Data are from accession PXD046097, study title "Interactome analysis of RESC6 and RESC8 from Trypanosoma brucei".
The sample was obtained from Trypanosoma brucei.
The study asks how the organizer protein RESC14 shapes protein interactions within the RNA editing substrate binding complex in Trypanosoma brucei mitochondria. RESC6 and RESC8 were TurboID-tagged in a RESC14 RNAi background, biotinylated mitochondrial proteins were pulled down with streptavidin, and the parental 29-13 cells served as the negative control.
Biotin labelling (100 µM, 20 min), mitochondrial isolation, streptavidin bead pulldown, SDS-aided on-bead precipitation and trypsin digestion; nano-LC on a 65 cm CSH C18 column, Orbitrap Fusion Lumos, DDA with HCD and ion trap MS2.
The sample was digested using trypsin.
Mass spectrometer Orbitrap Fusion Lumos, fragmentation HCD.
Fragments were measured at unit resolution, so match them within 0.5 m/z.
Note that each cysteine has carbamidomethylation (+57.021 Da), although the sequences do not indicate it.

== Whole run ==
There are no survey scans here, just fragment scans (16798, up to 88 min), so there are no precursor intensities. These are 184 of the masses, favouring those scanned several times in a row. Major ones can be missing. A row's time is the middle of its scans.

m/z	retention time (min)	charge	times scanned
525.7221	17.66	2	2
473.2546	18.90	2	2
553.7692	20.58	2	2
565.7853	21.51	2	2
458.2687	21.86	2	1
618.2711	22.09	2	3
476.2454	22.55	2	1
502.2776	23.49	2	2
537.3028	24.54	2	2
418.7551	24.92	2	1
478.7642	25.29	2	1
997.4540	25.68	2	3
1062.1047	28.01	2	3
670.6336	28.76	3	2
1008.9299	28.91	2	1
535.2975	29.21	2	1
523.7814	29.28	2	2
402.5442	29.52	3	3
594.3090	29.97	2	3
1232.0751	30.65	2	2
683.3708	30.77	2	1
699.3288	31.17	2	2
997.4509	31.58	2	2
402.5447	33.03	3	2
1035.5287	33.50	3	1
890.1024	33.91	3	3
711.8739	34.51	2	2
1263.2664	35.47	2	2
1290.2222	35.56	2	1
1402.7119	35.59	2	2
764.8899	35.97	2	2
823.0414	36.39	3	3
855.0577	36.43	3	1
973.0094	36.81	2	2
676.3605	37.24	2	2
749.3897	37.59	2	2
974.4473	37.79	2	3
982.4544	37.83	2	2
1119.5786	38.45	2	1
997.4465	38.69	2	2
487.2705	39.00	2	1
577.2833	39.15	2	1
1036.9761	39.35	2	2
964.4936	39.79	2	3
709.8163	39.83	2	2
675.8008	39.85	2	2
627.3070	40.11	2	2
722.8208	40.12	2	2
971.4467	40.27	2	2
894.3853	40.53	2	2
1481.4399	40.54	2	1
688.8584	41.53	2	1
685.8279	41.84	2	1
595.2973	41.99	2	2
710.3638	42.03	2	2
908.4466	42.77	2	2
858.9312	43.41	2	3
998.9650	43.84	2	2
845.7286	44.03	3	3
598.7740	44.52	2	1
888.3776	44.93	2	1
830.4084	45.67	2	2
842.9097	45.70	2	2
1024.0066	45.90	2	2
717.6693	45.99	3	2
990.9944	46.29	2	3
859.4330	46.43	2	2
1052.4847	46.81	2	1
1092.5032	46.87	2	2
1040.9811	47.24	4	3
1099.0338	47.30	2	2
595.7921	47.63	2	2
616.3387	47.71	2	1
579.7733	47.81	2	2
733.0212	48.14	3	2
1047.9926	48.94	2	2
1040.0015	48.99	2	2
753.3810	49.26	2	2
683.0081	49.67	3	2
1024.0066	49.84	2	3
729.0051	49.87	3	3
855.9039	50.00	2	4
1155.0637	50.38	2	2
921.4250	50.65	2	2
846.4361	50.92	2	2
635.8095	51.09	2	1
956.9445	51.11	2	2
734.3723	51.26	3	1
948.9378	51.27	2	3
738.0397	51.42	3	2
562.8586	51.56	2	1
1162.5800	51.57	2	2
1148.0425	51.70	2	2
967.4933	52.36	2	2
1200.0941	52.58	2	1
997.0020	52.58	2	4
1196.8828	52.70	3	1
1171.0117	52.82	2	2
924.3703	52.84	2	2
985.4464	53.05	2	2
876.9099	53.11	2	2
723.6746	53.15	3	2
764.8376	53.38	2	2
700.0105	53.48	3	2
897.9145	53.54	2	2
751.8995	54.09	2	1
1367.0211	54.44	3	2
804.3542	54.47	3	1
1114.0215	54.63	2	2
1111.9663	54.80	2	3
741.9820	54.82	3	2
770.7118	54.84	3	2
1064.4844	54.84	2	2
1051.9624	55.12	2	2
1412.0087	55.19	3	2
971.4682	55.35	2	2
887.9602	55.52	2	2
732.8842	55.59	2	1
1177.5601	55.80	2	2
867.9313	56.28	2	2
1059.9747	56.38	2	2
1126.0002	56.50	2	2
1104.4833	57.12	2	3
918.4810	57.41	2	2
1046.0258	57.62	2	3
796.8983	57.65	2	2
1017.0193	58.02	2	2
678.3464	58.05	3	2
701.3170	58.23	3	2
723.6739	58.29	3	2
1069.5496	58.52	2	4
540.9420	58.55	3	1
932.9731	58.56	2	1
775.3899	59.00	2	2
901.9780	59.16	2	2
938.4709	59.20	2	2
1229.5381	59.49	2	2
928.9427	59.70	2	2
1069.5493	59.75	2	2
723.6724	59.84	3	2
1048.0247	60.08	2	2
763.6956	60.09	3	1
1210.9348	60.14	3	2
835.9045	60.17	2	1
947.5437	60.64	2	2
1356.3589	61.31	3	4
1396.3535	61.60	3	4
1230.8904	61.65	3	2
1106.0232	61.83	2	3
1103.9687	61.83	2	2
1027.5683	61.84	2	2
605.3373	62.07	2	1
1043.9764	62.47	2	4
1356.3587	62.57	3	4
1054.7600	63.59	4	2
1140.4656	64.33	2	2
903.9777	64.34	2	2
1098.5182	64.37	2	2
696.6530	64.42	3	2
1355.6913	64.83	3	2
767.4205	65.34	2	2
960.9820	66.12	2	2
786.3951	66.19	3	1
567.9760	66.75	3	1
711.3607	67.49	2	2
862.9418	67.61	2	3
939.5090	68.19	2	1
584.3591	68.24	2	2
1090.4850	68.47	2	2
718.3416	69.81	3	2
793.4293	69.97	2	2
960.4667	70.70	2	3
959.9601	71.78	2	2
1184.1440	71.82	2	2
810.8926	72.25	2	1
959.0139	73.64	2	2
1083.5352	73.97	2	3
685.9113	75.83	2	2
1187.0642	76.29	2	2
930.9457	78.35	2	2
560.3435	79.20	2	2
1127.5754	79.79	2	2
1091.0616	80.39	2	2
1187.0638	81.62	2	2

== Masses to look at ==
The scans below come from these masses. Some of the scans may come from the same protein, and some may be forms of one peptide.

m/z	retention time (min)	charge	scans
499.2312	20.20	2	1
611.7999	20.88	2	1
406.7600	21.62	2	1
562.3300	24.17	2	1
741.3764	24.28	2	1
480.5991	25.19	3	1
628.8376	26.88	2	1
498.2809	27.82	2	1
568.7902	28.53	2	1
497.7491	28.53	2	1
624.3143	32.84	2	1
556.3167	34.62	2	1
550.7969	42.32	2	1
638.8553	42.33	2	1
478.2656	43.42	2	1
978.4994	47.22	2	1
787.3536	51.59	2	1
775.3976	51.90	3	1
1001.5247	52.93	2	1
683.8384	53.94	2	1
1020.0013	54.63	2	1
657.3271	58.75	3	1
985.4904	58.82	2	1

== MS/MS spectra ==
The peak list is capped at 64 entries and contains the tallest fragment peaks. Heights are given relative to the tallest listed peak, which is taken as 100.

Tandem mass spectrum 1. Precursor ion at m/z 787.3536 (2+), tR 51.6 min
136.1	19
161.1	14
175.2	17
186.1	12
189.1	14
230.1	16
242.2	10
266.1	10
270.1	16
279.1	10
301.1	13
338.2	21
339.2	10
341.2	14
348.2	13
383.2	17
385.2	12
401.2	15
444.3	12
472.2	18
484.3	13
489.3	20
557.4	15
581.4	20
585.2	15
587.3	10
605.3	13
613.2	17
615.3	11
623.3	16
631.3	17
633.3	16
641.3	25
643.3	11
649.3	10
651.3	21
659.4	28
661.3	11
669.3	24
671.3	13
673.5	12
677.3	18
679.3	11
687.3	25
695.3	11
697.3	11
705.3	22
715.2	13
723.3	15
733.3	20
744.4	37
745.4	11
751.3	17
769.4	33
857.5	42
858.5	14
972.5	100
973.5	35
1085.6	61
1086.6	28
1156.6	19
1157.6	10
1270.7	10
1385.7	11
Interpretation: GMDNAIDLYNEYR - 0.99
Labelled peaks: 175.2 y(1), 338.2 y(2), 581.4 y(4), 744.4 y(5), 857.5 y(6), 972.5 y(7), 1085.6 y(8), 1156.6 y(9), 1270.7 y(10), 1385.7 y(11), 189.1 b(2), 489.3 b(5), 401.2 b(4)-NH3, 472.2 b(5)-NH3, 585.2 b(6)-NH3, 161.1 a(2), 136.1 immonium Y, 745.4 y(5) M+1, 858.5 y(6) M+1, 973.5 y(7) M+1, 1086.6 y(8) M+1, 1157.6 y(9) M+1

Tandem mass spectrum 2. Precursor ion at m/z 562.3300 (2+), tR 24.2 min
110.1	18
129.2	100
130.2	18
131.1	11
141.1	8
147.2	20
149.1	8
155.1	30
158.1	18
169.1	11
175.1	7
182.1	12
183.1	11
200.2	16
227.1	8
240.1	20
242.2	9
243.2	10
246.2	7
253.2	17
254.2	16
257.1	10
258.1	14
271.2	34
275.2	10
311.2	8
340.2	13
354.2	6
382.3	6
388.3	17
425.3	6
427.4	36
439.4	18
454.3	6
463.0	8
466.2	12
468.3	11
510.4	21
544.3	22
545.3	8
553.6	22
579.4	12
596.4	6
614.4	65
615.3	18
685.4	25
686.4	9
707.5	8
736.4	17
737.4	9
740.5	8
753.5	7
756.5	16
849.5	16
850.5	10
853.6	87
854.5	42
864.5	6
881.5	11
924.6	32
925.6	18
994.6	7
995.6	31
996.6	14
Interpretation: KAAPAAPELQK - 0.99
Labelled peaks: 147.2 y(1), 275.2 y(2), 388.3 y(3), 614.4 y(5), 685.4 y(6), 756.5 y(7), 853.6 y(8), 427.4 y(8)²⁺, 924.6 y(9), 463.0 y(9)²⁺, 995.6 y(10), 200.2 b(2), 271.2 b(3), 439.4 b(5), 510.4 b(6), 736.4 b(8), 849.5 b(9), 425.3 b(9)²⁺, 129.2 y(1)-H2O, 257.1 y(2)-H2O, 596.4 y(5)-H2O, 182.1 b(2)-H2O, 253.2 b(3)-H2O, 243.2 a(3), 340.2 a(4), 579.4 a(7), 553.6 p-H2O²⁺, 615.3 y(5) M+1, 686.4 y(6) M+1, 737.4 b(8) M+1, 850.5 b(9) M+1, 854.5 y(8) M+1, 925.6 y(9) M+1, 996.6 y(10) M+1

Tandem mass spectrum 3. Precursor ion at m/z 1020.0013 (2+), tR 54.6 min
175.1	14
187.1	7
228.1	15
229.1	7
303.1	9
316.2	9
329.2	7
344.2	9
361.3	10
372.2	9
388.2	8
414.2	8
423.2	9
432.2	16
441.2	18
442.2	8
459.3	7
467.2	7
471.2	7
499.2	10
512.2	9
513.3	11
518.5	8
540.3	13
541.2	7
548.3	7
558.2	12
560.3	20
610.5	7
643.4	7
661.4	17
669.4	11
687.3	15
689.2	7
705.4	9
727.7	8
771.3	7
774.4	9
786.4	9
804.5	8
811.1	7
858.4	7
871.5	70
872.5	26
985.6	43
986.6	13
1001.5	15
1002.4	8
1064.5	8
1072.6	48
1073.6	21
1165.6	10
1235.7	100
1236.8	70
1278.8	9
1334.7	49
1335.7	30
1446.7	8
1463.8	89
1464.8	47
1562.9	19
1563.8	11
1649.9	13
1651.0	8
Interpretation: STGGSSVEVYSNPITQAWR - 0.99
Labelled peaks: 175.1 y(1), 361.3 y(2), 432.2 y(3), 560.3 y(4), 661.4 y(5), 774.4 y(6), 871.5 y(7), 985.6 y(8), 1072.6 y(9), 1235.7 y(10), 1334.7 y(11), 1463.8 y(12), 1562.9 y(13), 1649.9 y(14), 303.1 b(4), 705.4 b(8), 804.5 b(9), 344.2 y(2)-NH3, 643.4 y(5)-H2O, 1446.7 y(12)-NH3, 228.1 b(3)-H2O, 372.2 b(5)-H2O, 459.3 b(6)-H2O, 558.2 b(7)-H2O, 687.3 b(8)-H2O, 786.4 b(9)-H2O, 548.3 a(7), 872.5 y(7) M+1, 986.6 y(8) M+1, 1073.6 y(9) M+1, 1236.8 y(10) M+1, 1335.7 y(11) M+1, 1464.8 y(12) M+1, 1563.8 y(13) M+1, 1651.0 y(14) M+1

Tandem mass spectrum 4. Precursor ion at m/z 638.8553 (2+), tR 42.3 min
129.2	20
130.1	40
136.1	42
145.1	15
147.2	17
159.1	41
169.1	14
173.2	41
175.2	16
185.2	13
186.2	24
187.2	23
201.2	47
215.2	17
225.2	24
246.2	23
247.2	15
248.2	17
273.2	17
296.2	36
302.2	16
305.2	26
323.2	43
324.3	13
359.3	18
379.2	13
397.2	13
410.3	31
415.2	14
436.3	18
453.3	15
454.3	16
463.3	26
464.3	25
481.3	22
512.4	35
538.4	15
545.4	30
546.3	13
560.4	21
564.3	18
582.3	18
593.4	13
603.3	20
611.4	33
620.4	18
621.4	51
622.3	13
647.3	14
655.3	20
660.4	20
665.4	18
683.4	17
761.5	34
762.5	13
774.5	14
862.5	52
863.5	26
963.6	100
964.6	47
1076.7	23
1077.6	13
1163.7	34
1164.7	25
Interpretation: ISITTTDGEIVK - 0.99
Labelled peaks: 147.2 y(1), 246.2 y(2), 359.3 y(3), 545.4 y(5), 660.4 y(6), 761.5 y(7), 862.5 y(8), 963.6 y(9), 1076.7 y(10), 1163.7 y(11), 582.3 y(11)²⁺, 201.2 b(2), 415.2 b(4), 129.2 y(1)-H2O, 130.1 y(1)-NH3, 296.2 b(3)-H2O, 397.2 b(4)-H2O, 173.2 a(2), 546.3 y(5) M+1, 762.5 y(7) M+1, 863.5 y(8) M+1, 964.6 y(9) M+1, 1077.6 y(10) M+1, 1164.7 y(11) M+1

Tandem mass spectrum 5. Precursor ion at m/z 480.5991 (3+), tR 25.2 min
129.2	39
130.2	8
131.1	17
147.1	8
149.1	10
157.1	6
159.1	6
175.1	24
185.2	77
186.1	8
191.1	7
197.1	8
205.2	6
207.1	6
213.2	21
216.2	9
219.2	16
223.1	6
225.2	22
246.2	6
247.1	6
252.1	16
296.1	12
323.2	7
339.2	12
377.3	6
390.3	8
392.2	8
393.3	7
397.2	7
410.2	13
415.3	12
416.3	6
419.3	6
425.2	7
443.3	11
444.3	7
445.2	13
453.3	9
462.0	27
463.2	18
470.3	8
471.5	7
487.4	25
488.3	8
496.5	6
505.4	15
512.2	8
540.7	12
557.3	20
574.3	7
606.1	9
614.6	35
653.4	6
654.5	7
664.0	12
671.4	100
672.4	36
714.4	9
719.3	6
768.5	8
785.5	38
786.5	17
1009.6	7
Interpretation: IVFASHNPSPSKR - 0.99
Labelled peaks: 175.1 y(1), 390.3 y(3), 487.4 y(4), 574.3 y(5), 671.4 y(6), 785.5 y(7), 462.0 y(8)²⁺, 1009.6 y(9), 505.4 y(9)²⁺, 540.7 y(10)²⁺, 614.6 y(11)²⁺, 410.2 y(11)³⁺, 664.0 y(12)²⁺, 443.3 y(12)³⁺, 213.2 b(2), 216.2 b(4)²⁺, 157.1 y(1)-H2O, 470.3 y(4)-NH3, 557.3 y(5)-NH3, 653.4 y(6)-H2O, 185.2 a(2), 488.3 y(4) M+1, 672.4 y(6) M+1, 786.5 y(7) M+1

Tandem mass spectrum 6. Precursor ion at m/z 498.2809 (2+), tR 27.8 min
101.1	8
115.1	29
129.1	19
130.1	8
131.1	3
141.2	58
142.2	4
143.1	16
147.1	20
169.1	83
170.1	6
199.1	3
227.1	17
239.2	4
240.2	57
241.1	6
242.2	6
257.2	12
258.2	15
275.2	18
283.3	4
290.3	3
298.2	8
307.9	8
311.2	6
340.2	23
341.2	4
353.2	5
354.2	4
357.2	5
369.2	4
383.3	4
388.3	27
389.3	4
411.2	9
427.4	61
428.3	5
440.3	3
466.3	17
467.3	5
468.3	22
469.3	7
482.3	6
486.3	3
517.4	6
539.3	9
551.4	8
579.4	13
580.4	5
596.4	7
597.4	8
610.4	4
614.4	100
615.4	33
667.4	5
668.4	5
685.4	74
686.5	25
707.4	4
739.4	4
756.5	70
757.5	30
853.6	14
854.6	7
Compared with scan 2, the neutral mass is about 128.10 Da lighter. The peaks in common include scan 2's y(1), y(2), y(3), y(5), y(6), y(7), y(8) and y(8)²⁺. Moved by the same mass: that scan's b(3) to 143.1 (b(2) here), b(5) to 311.2 (b(4) here).
Interpretation: AAPAAPELQK - 0.99
Labelled peaks: 147.1 y(1), 275.2 y(2), 388.3 y(3), 517.4 y(4), 614.4 y(5), 307.9 y(5)²⁺, 685.4 y(6), 756.5 y(7), 853.6 y(8), 427.4 y(8)²⁺, 143.1 b(2), 240.2 b(3), 311.2 b(4), 129.1 y(1)-H2O, 257.2 y(2)-H2O, 258.2 y(2)-NH3, 596.4 y(5)-H2O, 597.4 y(5)-NH3, 667.4 y(6)-H2O, 668.4 y(6)-NH3, 739.4 y(7)-NH3, 115.1 a(2), 283.3 a(4), 389.3 y(3) M+1, 615.4 y(5) M+1, 686.5 y(6) M+1, 757.5 y(7) M+1, 854.6 y(8) M+1

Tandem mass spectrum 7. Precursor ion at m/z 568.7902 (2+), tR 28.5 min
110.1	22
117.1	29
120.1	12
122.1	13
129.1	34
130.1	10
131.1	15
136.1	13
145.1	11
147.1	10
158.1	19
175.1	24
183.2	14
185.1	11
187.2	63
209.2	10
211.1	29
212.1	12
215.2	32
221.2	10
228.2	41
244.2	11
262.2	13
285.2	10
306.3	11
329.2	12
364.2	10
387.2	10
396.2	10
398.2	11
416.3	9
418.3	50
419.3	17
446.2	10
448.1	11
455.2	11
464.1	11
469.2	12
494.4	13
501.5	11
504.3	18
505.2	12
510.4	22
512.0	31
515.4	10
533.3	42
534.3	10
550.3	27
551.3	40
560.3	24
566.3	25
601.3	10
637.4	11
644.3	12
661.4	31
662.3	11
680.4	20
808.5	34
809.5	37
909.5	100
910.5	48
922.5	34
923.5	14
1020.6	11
Interpretation: VQTFQDGVSR - 0.99
Labelled peaks: 175.1 y(1), 262.2 y(2), 418.3 y(4), 533.3 y(5), 661.4 y(6), 808.5 y(7), 909.5 y(8), 455.2 y(8)²⁺, 228.2 b(2), 329.2 b(3), 244.2 y(2)-H2O, 644.3 y(6)-NH3, 1020.6 y(9)-NH3, 211.1 b(2)-NH3, 120.1 immonium F, 419.3 y(4) M+1, 534.3 y(5) M+1, 662.3 y(6) M+1, 910.5 y(8) M+1

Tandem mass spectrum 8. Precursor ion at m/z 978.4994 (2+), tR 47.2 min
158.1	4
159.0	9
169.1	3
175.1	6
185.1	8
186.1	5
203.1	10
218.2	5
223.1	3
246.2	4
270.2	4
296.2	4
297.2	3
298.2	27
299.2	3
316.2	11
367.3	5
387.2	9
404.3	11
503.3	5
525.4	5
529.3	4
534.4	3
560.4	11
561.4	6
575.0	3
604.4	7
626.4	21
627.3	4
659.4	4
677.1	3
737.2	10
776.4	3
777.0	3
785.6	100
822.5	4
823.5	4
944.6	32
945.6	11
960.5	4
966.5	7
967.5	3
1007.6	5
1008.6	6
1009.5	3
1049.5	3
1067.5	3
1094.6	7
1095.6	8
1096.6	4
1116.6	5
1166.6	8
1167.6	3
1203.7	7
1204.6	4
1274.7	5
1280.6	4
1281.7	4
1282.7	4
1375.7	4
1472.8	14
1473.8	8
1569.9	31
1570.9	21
Interpretation: TTIAPPTASGDPQDTVWAK - 0.90
Labelled peaks: 218.2 y(2), 404.3 y(3), 503.3 y(4), 604.4 y(5), 944.6 y(8), 1116.6 y(10), 1203.7 y(11), 1274.7 y(12), 1375.7 y(13), 1472.8 y(14), 737.2 y(14)²⁺, 1569.9 y(15), 785.6 y(15)²⁺, 203.1 b(2), 316.2 b(3), 387.2 b(4), 185.1 b(2)-H2O, 298.2 b(3)-H2O, 822.5 b(9)-H2O, 175.1 a(2), 159.0 immonium W, 945.6 y(8) M+1, 1204.6 y(11) M+1, 1473.8 y(14) M+1, 1570.9 y(15) M+1

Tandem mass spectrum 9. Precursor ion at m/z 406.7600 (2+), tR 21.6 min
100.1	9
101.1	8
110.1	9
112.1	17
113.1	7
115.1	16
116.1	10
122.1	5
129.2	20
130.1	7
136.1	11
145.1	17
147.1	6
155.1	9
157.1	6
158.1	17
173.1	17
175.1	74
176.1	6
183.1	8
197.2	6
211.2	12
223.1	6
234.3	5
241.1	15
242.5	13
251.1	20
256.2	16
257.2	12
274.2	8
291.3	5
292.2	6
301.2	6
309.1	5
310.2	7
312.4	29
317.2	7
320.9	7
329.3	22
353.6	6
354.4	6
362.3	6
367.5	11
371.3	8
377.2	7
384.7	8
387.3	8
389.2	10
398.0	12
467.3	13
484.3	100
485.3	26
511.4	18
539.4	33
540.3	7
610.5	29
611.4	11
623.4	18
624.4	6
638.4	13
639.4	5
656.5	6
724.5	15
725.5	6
Interpretation: ATRPLVR - 0.99
Labelled peaks: 175.1 y(1), 274.2 y(2), 387.3 y(3), 484.3 y(4), 320.9 y(5)²⁺, 371.3 y(6)²⁺, 173.1 b(2), 329.3 b(3), 539.4 b(5), 638.4 b(6), 157.1 y(1)-H2O, 158.1 y(1)-NH3, 256.2 y(2)-H2O, 467.3 y(4)-NH3, 623.4 y(5)-NH3, 155.1 b(2)-H2O, 145.1 a(2), 301.2 a(3), 511.4 a(5), 398.0 p-H2O²⁺, 485.3 y(4) M+1, 540.3 b(5) M+1, 624.4 y(5)-NH3 M+1, 639.4 b(6) M+1

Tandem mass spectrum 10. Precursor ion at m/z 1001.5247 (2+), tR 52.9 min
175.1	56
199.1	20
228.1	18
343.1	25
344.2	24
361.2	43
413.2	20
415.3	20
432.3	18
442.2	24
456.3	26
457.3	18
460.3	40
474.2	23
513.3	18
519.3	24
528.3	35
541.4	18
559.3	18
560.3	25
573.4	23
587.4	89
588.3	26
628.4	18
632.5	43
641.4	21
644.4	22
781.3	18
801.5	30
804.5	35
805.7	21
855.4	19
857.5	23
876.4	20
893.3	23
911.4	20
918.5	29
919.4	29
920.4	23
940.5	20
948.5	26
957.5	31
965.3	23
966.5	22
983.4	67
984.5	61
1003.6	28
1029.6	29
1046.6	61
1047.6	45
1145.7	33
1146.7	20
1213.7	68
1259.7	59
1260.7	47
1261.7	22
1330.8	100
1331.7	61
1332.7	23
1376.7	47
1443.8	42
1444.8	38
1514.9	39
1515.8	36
Interpretation: VVSAMALANVQNGDLSSAVR - 0.99
Labelled peaks: 175.1 y(1), 432.3 y(4), 519.3 y(5), 632.5 y(6), 804.5 y(8), 918.5 y(9), 1046.6 y(10), 1145.7 y(11), 573.4 y(11)²⁺, 1259.7 y(12), 1330.8 y(13), 1443.8 y(14), 1514.9 y(15), 199.1 b(2), 559.3 b(6), 857.5 b(9), 415.3 y(4)-NH3, 1029.6 y(10)-NH3, 541.4 b(6)-H2O, 644.4 a(7), 805.7 y(8) M+1, 1047.6 y(10) M+1, 1146.7 y(11) M+1, 1260.7 y(12) M+1, 1331.7 y(13) M+1, 1444.8 y(14) M+1, 1515.8 y(15) M+1

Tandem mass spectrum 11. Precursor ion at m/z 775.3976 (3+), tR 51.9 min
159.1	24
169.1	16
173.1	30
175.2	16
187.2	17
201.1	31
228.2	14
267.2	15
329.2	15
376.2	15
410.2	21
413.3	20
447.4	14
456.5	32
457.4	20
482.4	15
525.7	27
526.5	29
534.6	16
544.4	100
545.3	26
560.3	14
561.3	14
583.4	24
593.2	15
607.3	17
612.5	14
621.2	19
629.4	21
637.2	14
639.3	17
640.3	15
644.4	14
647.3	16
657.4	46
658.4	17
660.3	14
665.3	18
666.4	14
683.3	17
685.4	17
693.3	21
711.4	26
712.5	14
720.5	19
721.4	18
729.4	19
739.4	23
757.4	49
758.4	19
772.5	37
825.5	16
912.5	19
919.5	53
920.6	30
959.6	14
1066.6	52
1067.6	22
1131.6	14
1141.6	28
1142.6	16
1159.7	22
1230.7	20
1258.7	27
Interpretation: TVVRPASNSCSVFFDIPAAGTK - 0.99
Labelled peaks: 376.2 y(4), 447.4 y(5), 544.4 y(6), 657.4 y(7), 329.2 y(7)²⁺, 772.5 y(8), 919.5 y(9), 1066.6 y(10), 583.4 y(11)²⁺, 201.1 b(2), 711.4 b(7), 825.5 b(8), 413.3 b(8)²⁺, 912.5 b(9), 1159.7 b(11), 1258.7 b(12), 1141.6 b(11)-H2O, 173.1 a(2), 456.5 b(4) or b(9)²⁺, 545.3 y(6) M+1, 658.4 y(7) M+1, 712.5 b(7) M+1, 920.6 y(9) M+1, 1067.6 y(10) M+1, 1142.6 b(11)-H2O M+1

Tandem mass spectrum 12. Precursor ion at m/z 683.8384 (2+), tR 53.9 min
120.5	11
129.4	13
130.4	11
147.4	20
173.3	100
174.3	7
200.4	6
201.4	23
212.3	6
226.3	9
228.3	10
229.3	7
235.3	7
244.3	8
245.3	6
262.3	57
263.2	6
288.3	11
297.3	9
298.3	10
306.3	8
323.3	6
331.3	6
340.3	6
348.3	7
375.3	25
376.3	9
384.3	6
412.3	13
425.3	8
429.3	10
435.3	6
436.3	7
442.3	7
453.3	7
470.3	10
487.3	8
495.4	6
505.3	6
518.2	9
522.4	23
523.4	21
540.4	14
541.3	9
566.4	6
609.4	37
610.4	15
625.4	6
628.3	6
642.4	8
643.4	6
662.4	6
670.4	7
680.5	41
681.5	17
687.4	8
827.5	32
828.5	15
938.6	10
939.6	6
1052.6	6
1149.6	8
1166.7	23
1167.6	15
Interpretation: not identified

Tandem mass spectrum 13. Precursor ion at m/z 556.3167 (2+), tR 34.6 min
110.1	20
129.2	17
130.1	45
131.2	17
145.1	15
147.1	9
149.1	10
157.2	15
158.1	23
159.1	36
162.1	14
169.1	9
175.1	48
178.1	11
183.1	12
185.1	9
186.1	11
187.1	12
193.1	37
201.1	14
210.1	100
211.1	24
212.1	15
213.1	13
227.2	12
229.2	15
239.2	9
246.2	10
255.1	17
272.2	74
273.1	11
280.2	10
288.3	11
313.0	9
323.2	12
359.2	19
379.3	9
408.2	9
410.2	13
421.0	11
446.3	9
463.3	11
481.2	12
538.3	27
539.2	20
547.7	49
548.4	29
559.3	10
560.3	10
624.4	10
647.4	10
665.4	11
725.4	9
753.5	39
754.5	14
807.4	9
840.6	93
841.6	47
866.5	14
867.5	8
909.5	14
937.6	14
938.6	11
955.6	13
Interpretation: RDPALAELAR - 0.99
Labelled peaks: 175.1 y(1), 246.2 y(2), 359.2 y(3), 559.3 y(5), 280.2 y(5)²⁺, 840.6 y(8), 421.0 y(8)²⁺, 955.6 y(9), 272.2 b(2), 624.4 b(6), 753.5 b(7), 866.5 b(8), 937.6 b(9), 157.2 y(1)-H2O, 158.1 y(1)-NH3, 229.2 y(2)-NH3, 255.1 b(2)-NH3, 129.2 a(1), 547.7 p-H2O²⁺, 754.5 b(7) M+1, 841.6 y(8) M+1, 867.5 b(8) M+1

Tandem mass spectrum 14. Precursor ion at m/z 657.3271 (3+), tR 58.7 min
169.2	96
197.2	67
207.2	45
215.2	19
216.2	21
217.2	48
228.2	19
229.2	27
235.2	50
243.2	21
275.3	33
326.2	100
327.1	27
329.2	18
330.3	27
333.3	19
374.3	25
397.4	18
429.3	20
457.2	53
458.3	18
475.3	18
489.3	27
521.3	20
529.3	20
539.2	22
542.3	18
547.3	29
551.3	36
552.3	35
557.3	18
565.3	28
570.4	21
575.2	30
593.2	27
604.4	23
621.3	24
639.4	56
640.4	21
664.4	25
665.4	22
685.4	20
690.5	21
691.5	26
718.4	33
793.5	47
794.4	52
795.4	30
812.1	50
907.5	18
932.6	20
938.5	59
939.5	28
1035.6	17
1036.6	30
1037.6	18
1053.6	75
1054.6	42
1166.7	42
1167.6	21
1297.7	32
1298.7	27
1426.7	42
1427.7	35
Interpretation: FSIPVEMLDGYNDDVKK - 0.99
Labelled peaks: 275.3 y(2), 374.3 y(3), 489.3 y(4), 604.4 y(5), 718.4 y(6), 938.5 y(8), 1053.6 y(9), 1166.7 y(10), 1297.7 y(11), 1426.7 y(12), 812.1 y(14)²⁺, 235.2 b(2), 217.2 b(2)-H2O, 330.3 b(3)-H2O, 207.2 a(2), 939.5 y(8) M+1, 1054.6 y(9) M+1, 1167.6 y(10) M+1, 1298.7 y(11) M+1, 1427.7 y(12) M+1

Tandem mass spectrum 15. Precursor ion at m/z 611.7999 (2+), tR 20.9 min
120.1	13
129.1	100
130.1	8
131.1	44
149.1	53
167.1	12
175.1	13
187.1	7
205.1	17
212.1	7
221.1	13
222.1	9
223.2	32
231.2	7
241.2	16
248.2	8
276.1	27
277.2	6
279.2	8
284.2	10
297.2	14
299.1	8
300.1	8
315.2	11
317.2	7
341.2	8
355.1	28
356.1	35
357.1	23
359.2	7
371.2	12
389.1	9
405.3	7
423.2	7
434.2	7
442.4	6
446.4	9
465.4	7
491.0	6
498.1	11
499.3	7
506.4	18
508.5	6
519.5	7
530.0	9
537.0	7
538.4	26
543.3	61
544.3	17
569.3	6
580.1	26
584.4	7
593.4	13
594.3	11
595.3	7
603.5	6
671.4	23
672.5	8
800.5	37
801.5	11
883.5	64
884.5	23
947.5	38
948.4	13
Interpretation: FKM[+15.9949]EQPEAAR - 0.99
Labelled peaks: 175.1 y(1), 317.2 y(3), 446.4 y(4), 543.3 y(5), 671.4 y(6), 800.5 y(7), 947.5 y(8), 538.4 y(9)²⁺, 276.1 b(2), 423.2 b(3), 299.1 y(3)-H2O, 405.3 b(3)-H2O, 248.2 a(2), 544.3 y(5) M+1, 672.5 y(6) M+1, 801.5 y(7) M+1, 948.4 y(8) M+1

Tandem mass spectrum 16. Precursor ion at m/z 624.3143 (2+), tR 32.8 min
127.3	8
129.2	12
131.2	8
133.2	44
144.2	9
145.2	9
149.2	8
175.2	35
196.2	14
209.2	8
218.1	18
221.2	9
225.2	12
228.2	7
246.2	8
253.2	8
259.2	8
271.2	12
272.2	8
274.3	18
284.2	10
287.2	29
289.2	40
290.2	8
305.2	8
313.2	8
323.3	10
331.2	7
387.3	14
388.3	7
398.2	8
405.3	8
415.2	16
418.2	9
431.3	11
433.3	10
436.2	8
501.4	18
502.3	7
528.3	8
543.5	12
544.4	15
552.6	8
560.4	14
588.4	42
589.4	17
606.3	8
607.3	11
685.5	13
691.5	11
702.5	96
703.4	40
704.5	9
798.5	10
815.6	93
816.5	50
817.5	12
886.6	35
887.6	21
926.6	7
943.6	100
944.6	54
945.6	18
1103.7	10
Interpretation: GSCGALNSNIVR - 0.99
Labelled peaks: 175.2 y(1), 274.3 y(2), 387.3 y(3), 501.4 y(4), 588.4 y(5), 702.5 y(6), 815.6 y(7), 886.6 y(8), 943.6 y(9), 1103.7 y(10), 552.6 y(10)²⁺, 145.2 b(2), 305.2 b(3), 433.3 b(5), 685.5 y(6)-NH3, 798.5 y(7)-NH3, 926.6 y(9)-NH3, 543.5 y(10)-H2O²⁺, 127.3 b(2)-H2O, 287.2 b(3)-H2O, 415.2 b(5)-H2O, 528.3 b(6)-H2O, 405.3 a(5), 502.3 y(4) M+1, 589.4 y(5) M+1, 703.4 y(6) M+1, 816.5 y(7) M+1, 887.6 y(8) M+1, 944.6 y(9) M+1

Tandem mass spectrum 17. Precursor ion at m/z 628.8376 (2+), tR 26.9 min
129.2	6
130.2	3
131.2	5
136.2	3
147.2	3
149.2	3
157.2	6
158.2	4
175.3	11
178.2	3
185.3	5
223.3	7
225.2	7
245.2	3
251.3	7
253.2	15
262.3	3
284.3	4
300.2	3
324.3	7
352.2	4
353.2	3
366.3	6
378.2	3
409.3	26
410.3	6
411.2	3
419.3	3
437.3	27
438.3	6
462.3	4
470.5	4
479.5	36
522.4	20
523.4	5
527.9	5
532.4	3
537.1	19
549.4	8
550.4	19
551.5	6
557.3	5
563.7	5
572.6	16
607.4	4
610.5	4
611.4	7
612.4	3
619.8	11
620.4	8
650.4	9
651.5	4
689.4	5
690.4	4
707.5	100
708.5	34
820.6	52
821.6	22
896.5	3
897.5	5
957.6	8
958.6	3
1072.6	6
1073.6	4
Interpretation: LADHLGTSTVSR - 0.99
Labelled peaks: 175.3 y(1), 262.3 y(2), 462.3 y(4), 549.4 y(5), 650.4 y(6), 707.5 y(7), 820.6 y(8), 957.6 y(9), 479.5 y(9)²⁺, 1072.6 y(10), 537.1 y(10)²⁺, 572.6 y(11)²⁺, 185.3 b(2), 300.2 b(3), 437.3 b(4), 550.4 b(5), 607.4 b(6), 896.5 b(9), 245.2 y(2)-NH3, 689.4 y(7)-H2O, 419.3 b(4)-H2O, 409.3 a(4), 522.4 a(5), 619.8 p-H2O²⁺, 438.3 b(4) M+1, 551.5 b(5) M+1, 651.5 y(6) M+1, 821.6 y(8) M+1, 958.6 y(9) M+1, 1073.6 y(10) M+1

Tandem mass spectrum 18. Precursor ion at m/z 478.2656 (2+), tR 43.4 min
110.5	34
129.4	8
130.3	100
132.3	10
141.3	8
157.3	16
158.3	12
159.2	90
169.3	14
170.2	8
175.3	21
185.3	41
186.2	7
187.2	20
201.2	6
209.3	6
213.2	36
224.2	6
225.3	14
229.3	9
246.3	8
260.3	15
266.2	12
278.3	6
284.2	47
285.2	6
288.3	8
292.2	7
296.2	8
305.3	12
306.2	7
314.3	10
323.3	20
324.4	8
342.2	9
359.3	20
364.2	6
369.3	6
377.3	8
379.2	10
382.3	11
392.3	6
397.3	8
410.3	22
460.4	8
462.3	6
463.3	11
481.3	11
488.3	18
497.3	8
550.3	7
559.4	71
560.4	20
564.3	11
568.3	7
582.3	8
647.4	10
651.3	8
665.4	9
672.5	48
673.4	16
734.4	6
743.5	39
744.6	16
Against scan 13, the neutral mass is about 156.10 Da lighter. The peaks in common include that scan's y(1), y(2), y(3) and y(5).
Interpretation: DPALAELAR - 0.99
Labelled peaks: 175.3 y(1), 246.3 y(2), 359.3 y(3), 488.3 y(4), 559.4 y(5), 672.5 y(6), 743.5 y(7), 213.2 b(2), 284.2 b(3), 397.3 b(4), 266.2 b(3)-H2O, 379.2 b(4)-H2O, 185.3 a(2), 369.3 a(4), 560.4 y(5) M+1, 673.4 y(6) M+1, 744.6 y(7) M+1

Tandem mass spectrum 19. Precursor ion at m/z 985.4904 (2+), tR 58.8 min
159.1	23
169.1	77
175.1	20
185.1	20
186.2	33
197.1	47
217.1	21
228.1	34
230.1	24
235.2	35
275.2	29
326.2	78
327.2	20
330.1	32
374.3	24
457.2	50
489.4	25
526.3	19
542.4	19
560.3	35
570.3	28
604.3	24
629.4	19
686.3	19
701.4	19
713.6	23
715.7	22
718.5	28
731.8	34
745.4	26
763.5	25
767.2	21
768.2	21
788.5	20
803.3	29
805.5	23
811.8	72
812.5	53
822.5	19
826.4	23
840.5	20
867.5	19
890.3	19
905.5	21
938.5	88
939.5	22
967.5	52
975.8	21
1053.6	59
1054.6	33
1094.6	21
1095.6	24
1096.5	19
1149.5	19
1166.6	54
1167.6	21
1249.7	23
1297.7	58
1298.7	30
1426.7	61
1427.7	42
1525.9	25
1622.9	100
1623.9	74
The same neutral mass as scan 14, at another charge and at about the same time. Shared peaks include scan 14's y(5), y(6), y(8), y(9), y(10), y(11), y(12) and y(14)²⁺.
Interpretation: FSIPVEMLDGYNDDVKK - 0.99
Labelled peaks: 275.2 y(2), 374.3 y(3), 489.4 y(4), 604.3 y(5), 718.5 y(6), 938.5 y(8), 1053.6 y(9), 1166.6 y(10), 1297.7 y(11), 1426.7 y(12), 1525.9 y(13), 763.5 y(13)²⁺, 1622.9 y(14), 811.8 y(14)²⁺, 235.2 b(2), 701.4 y(6)-NH3, 1149.5 y(10)-NH3, 217.1 b(2)-H2O, 526.3 b(5)-H2O, 939.5 y(8) M+1, 1054.6 y(9) M+1, 1167.6 y(10) M+1, 1298.7 y(11) M+1, 1427.7 y(12) M+1, 1623.9 y(14) M+1

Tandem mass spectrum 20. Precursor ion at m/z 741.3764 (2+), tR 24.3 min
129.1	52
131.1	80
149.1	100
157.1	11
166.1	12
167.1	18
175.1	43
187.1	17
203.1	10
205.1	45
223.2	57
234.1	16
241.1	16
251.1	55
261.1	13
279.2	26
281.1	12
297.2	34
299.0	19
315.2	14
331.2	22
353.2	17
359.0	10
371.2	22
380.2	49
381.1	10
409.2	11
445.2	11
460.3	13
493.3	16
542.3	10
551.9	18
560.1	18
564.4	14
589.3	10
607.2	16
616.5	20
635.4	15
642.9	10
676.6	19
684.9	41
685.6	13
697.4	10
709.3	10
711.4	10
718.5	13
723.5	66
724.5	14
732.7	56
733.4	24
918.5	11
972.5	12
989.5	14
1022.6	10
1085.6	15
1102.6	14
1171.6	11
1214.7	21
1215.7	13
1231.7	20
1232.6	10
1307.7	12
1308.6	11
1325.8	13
Interpretation: LHELAAEEEERR - 0.99
Labelled peaks: 175.1 y(1), 331.2 y(2), 460.3 y(3), 589.3 y(4), 718.5 y(5), 918.5 y(7), 989.5 y(8), 1102.6 y(9), 551.9 y(9)²⁺, 1231.7 y(10), 616.5 y(10)²⁺, 684.9 y(11)²⁺, 251.1 b(2), 380.2 b(3), 493.3 b(4), 564.4 b(5), 635.4 b(6), 1022.6 b(9), 1307.7 b(11), 157.1 y(1)-H2O, 223.2 a(2), 732.7 p-H2O²⁺, 381.1 b(3) M+1, 1232.6 y(10) M+1, 1308.6 b(11) M+1

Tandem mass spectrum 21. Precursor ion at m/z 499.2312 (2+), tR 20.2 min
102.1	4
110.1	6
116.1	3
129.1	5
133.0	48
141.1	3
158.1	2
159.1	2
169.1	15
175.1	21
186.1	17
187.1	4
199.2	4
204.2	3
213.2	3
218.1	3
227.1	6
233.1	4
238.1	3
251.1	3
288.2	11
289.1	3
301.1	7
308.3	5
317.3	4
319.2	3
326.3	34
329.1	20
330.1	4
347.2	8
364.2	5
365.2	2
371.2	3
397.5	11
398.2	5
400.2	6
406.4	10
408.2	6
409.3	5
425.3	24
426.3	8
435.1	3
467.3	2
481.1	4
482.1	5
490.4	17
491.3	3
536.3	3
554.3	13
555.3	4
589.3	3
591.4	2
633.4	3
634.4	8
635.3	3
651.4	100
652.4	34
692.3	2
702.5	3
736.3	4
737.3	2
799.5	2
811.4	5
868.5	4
Interpretation: EGCPEHLR - 0.99
Labelled peaks: 175.1 y(1), 288.2 y(2), 425.3 y(3), 554.3 y(4), 651.4 y(5), 326.3 y(5)²⁺, 811.4 y(6), 406.4 y(6)²⁺, 868.5 y(7), 347.2 b(3), 158.1 y(1)-NH3, 408.2 y(3)-NH3, 536.3 y(4)-H2O, 633.4 y(5)-H2O, 634.4 y(5)-NH3, 397.5 y(6)-H2O²⁺, 169.1 b(2)-H2O, 329.1 b(3)-H2O, 692.3 b(6)-H2O, 102.1 a(1), 159.1 a(2), 319.2 a(3), 490.4 p-H2O²⁺, 110.1 immonium H, 426.3 y(3) M+1, 635.3 y(5)-NH3 M+1, 652.4 y(5) M+1

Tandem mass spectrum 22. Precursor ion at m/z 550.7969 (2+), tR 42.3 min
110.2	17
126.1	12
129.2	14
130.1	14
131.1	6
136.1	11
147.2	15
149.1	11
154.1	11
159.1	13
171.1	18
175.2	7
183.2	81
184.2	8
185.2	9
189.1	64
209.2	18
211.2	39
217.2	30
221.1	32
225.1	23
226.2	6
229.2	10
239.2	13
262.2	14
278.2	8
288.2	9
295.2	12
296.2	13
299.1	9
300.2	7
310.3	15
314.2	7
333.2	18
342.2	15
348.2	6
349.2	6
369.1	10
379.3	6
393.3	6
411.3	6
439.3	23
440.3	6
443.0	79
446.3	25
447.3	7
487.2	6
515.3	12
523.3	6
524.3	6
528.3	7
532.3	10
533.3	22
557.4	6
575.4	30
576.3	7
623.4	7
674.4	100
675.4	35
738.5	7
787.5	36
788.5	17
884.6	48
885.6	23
Interpretation: SEPIVELADK - 0.99
Labelled peaks: 147.2 y(1), 262.2 y(2), 333.2 y(3), 446.3 y(4), 575.4 y(5), 288.2 y(5)²⁺, 674.4 y(6), 787.5 y(7), 884.6 y(8), 443.0 y(8)²⁺, 217.2 b(2), 314.2 b(3), 129.2 y(1)-H2O, 557.4 y(5)-H2O, 296.2 b(3)-H2O, 189.1 a(2), 447.3 y(4) M+1, 576.3 y(5) M+1, 675.4 y(6) M+1, 788.5 y(7) M+1, 885.6 y(8) M+1

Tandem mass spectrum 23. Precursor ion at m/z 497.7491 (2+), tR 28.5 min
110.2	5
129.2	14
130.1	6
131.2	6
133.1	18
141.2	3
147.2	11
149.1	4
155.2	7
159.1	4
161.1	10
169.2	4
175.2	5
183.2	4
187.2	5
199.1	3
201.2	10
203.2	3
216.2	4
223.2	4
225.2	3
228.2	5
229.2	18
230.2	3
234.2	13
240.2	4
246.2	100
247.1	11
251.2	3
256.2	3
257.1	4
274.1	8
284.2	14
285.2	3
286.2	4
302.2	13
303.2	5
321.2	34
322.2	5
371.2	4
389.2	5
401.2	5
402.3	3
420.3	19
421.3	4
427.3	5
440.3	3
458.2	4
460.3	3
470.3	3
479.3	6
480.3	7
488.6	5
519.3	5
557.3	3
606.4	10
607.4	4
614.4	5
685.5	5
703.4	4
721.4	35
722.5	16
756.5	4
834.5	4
Interpretation: CIDSVVSSK - 0.99
Labelled peaks: 147.2 y(1), 234.2 y(2), 321.2 y(3), 420.3 y(4), 519.3 y(5), 606.4 y(6), 721.4 y(7), 834.5 y(8), 274.1 b(2), 389.2 b(3), 129.2 y(1)-H2O, 216.2 y(2)-H2O, 703.4 y(7)-H2O, 256.2 b(2)-H2O, 371.2 b(3)-H2O, 458.2 b(4)-H2O, 557.3 b(5)-H2O, 133.1 a(1), 246.2 a(2), 421.3 y(4) M+1, 607.4 y(6) M+1, 722.5 y(7) M+1

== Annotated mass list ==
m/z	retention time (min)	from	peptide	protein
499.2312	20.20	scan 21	EGCPEHLR	3-hydroxyacyl-CoA dehydrogenase C-terminal domain-containing protein (Q38BJ2)
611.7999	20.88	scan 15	FKM[+15.9949]EQPEAAR	Uncharacterized protein (Q4GZ99)
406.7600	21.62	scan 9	ATRPLVR	3-hydroxyacyl-CoA dehydrogenase C-terminal domain-containing protein (Q38BJ2)
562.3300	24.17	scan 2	KAAPAAPELQK	3-hydroxyacyl-CoA dehydrogenase C-terminal domain-containing protein (Q38BJ2)
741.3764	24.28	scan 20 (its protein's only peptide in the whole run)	LHELAAEEEERR	Tb07.28B13.750 (rests on one peptide)
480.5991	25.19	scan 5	IVFASHNPSPSKR	3-hydroxyacyl-CoA dehydrogenase C-terminal domain-containing protein (Q38BJ2)
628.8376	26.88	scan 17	LADHLGTSTVSR	3-hydroxyacyl-CoA dehydrogenase C-terminal domain-containing protein (Q38BJ2)
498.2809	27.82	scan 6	AAPAAPELQK	3-hydroxyacyl-CoA dehydrogenase C-terminal domain-containing protein (Q38BJ2)
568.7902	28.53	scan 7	VQTFQDGVSR	J domain-containing protein (Q385T3)
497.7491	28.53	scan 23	CIDSVVSSK	ATPF1G
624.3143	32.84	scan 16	GSCGALNSNIVR	ATPF1G
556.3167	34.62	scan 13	RDPALAELAR	malate dehydrogenase (Q387X2)
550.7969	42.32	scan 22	SEPIVELADK	3-hydroxyacyl-CoA dehydrogenase C-terminal domain-containing protein (Q38BJ2)
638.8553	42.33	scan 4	ISITTTDGEIVK	Uncharacterized protein (Q4GZ99)
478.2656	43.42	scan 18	DPALAELAR	malate dehydrogenase (Q387X2)
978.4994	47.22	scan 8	TTIAPPTASGDPQDTVWAK	3-hydroxyacyl-CoA dehydrogenase C-terminal domain-containing protein (Q38BJ2)
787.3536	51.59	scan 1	GMDNAIDLYNEYR	Small ribosomal subunit protein uS5 C-terminal domain-containing protein (Q38AX6)
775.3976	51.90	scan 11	TVVRPASNSCSVFFDIPAAGTK	Bifunctional dihydrofolate reductase-thymidylate synthase (Q27783)
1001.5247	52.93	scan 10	VVSAMALANVQNGDLSSAVR	Uncharacterized protein (Q38DD9)
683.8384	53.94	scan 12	unknown	-
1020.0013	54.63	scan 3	STGGSSVEVYSNPITQAWR	3-hydroxyacyl-CoA dehydrogenase C-terminal domain-containing protein (Q38BJ2)
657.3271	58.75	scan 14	FSIPVEMLDGYNDDVKK	Uncharacterized protein (Q4GZ99)
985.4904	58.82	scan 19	FSIPVEMLDGYNDDVKK	Uncharacterized protein (Q4GZ99)

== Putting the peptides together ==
- Scans 2, 3, 5, 6, 8, 9, 17, 21 and 22: 9 peptides of 3-hydroxyacyl-CoA dehydrogenase C-terminal domain-containing protein (Tb10.70.3190, Q38BJ2). These scans cover residues 38-48, 252-264, 312-330, 345-351, 373-382, 732-750, 923-930 and 996-1007 of its 1183 residues.
- Scans 4, 14, 15 and 19: 3 peptides of Uncharacterized protein (TB927.1.1200, Q4GZ99). These scans cover residues 37-48, 171-187 and 370-379 of its 429 residues.
- Scans 13 and 18: 2 peptides of malate dehydrogenase (Tb10.61.0980, Q387X2). These scans cover residues 68-77 of its 323 residues.
- Scans 16 and 23: 2 peptides of ATP synthase subunit gamma, mitochondrial (ATPF1G, A0A161CFW5). These scans cover residues 81-101 of its 305 residues.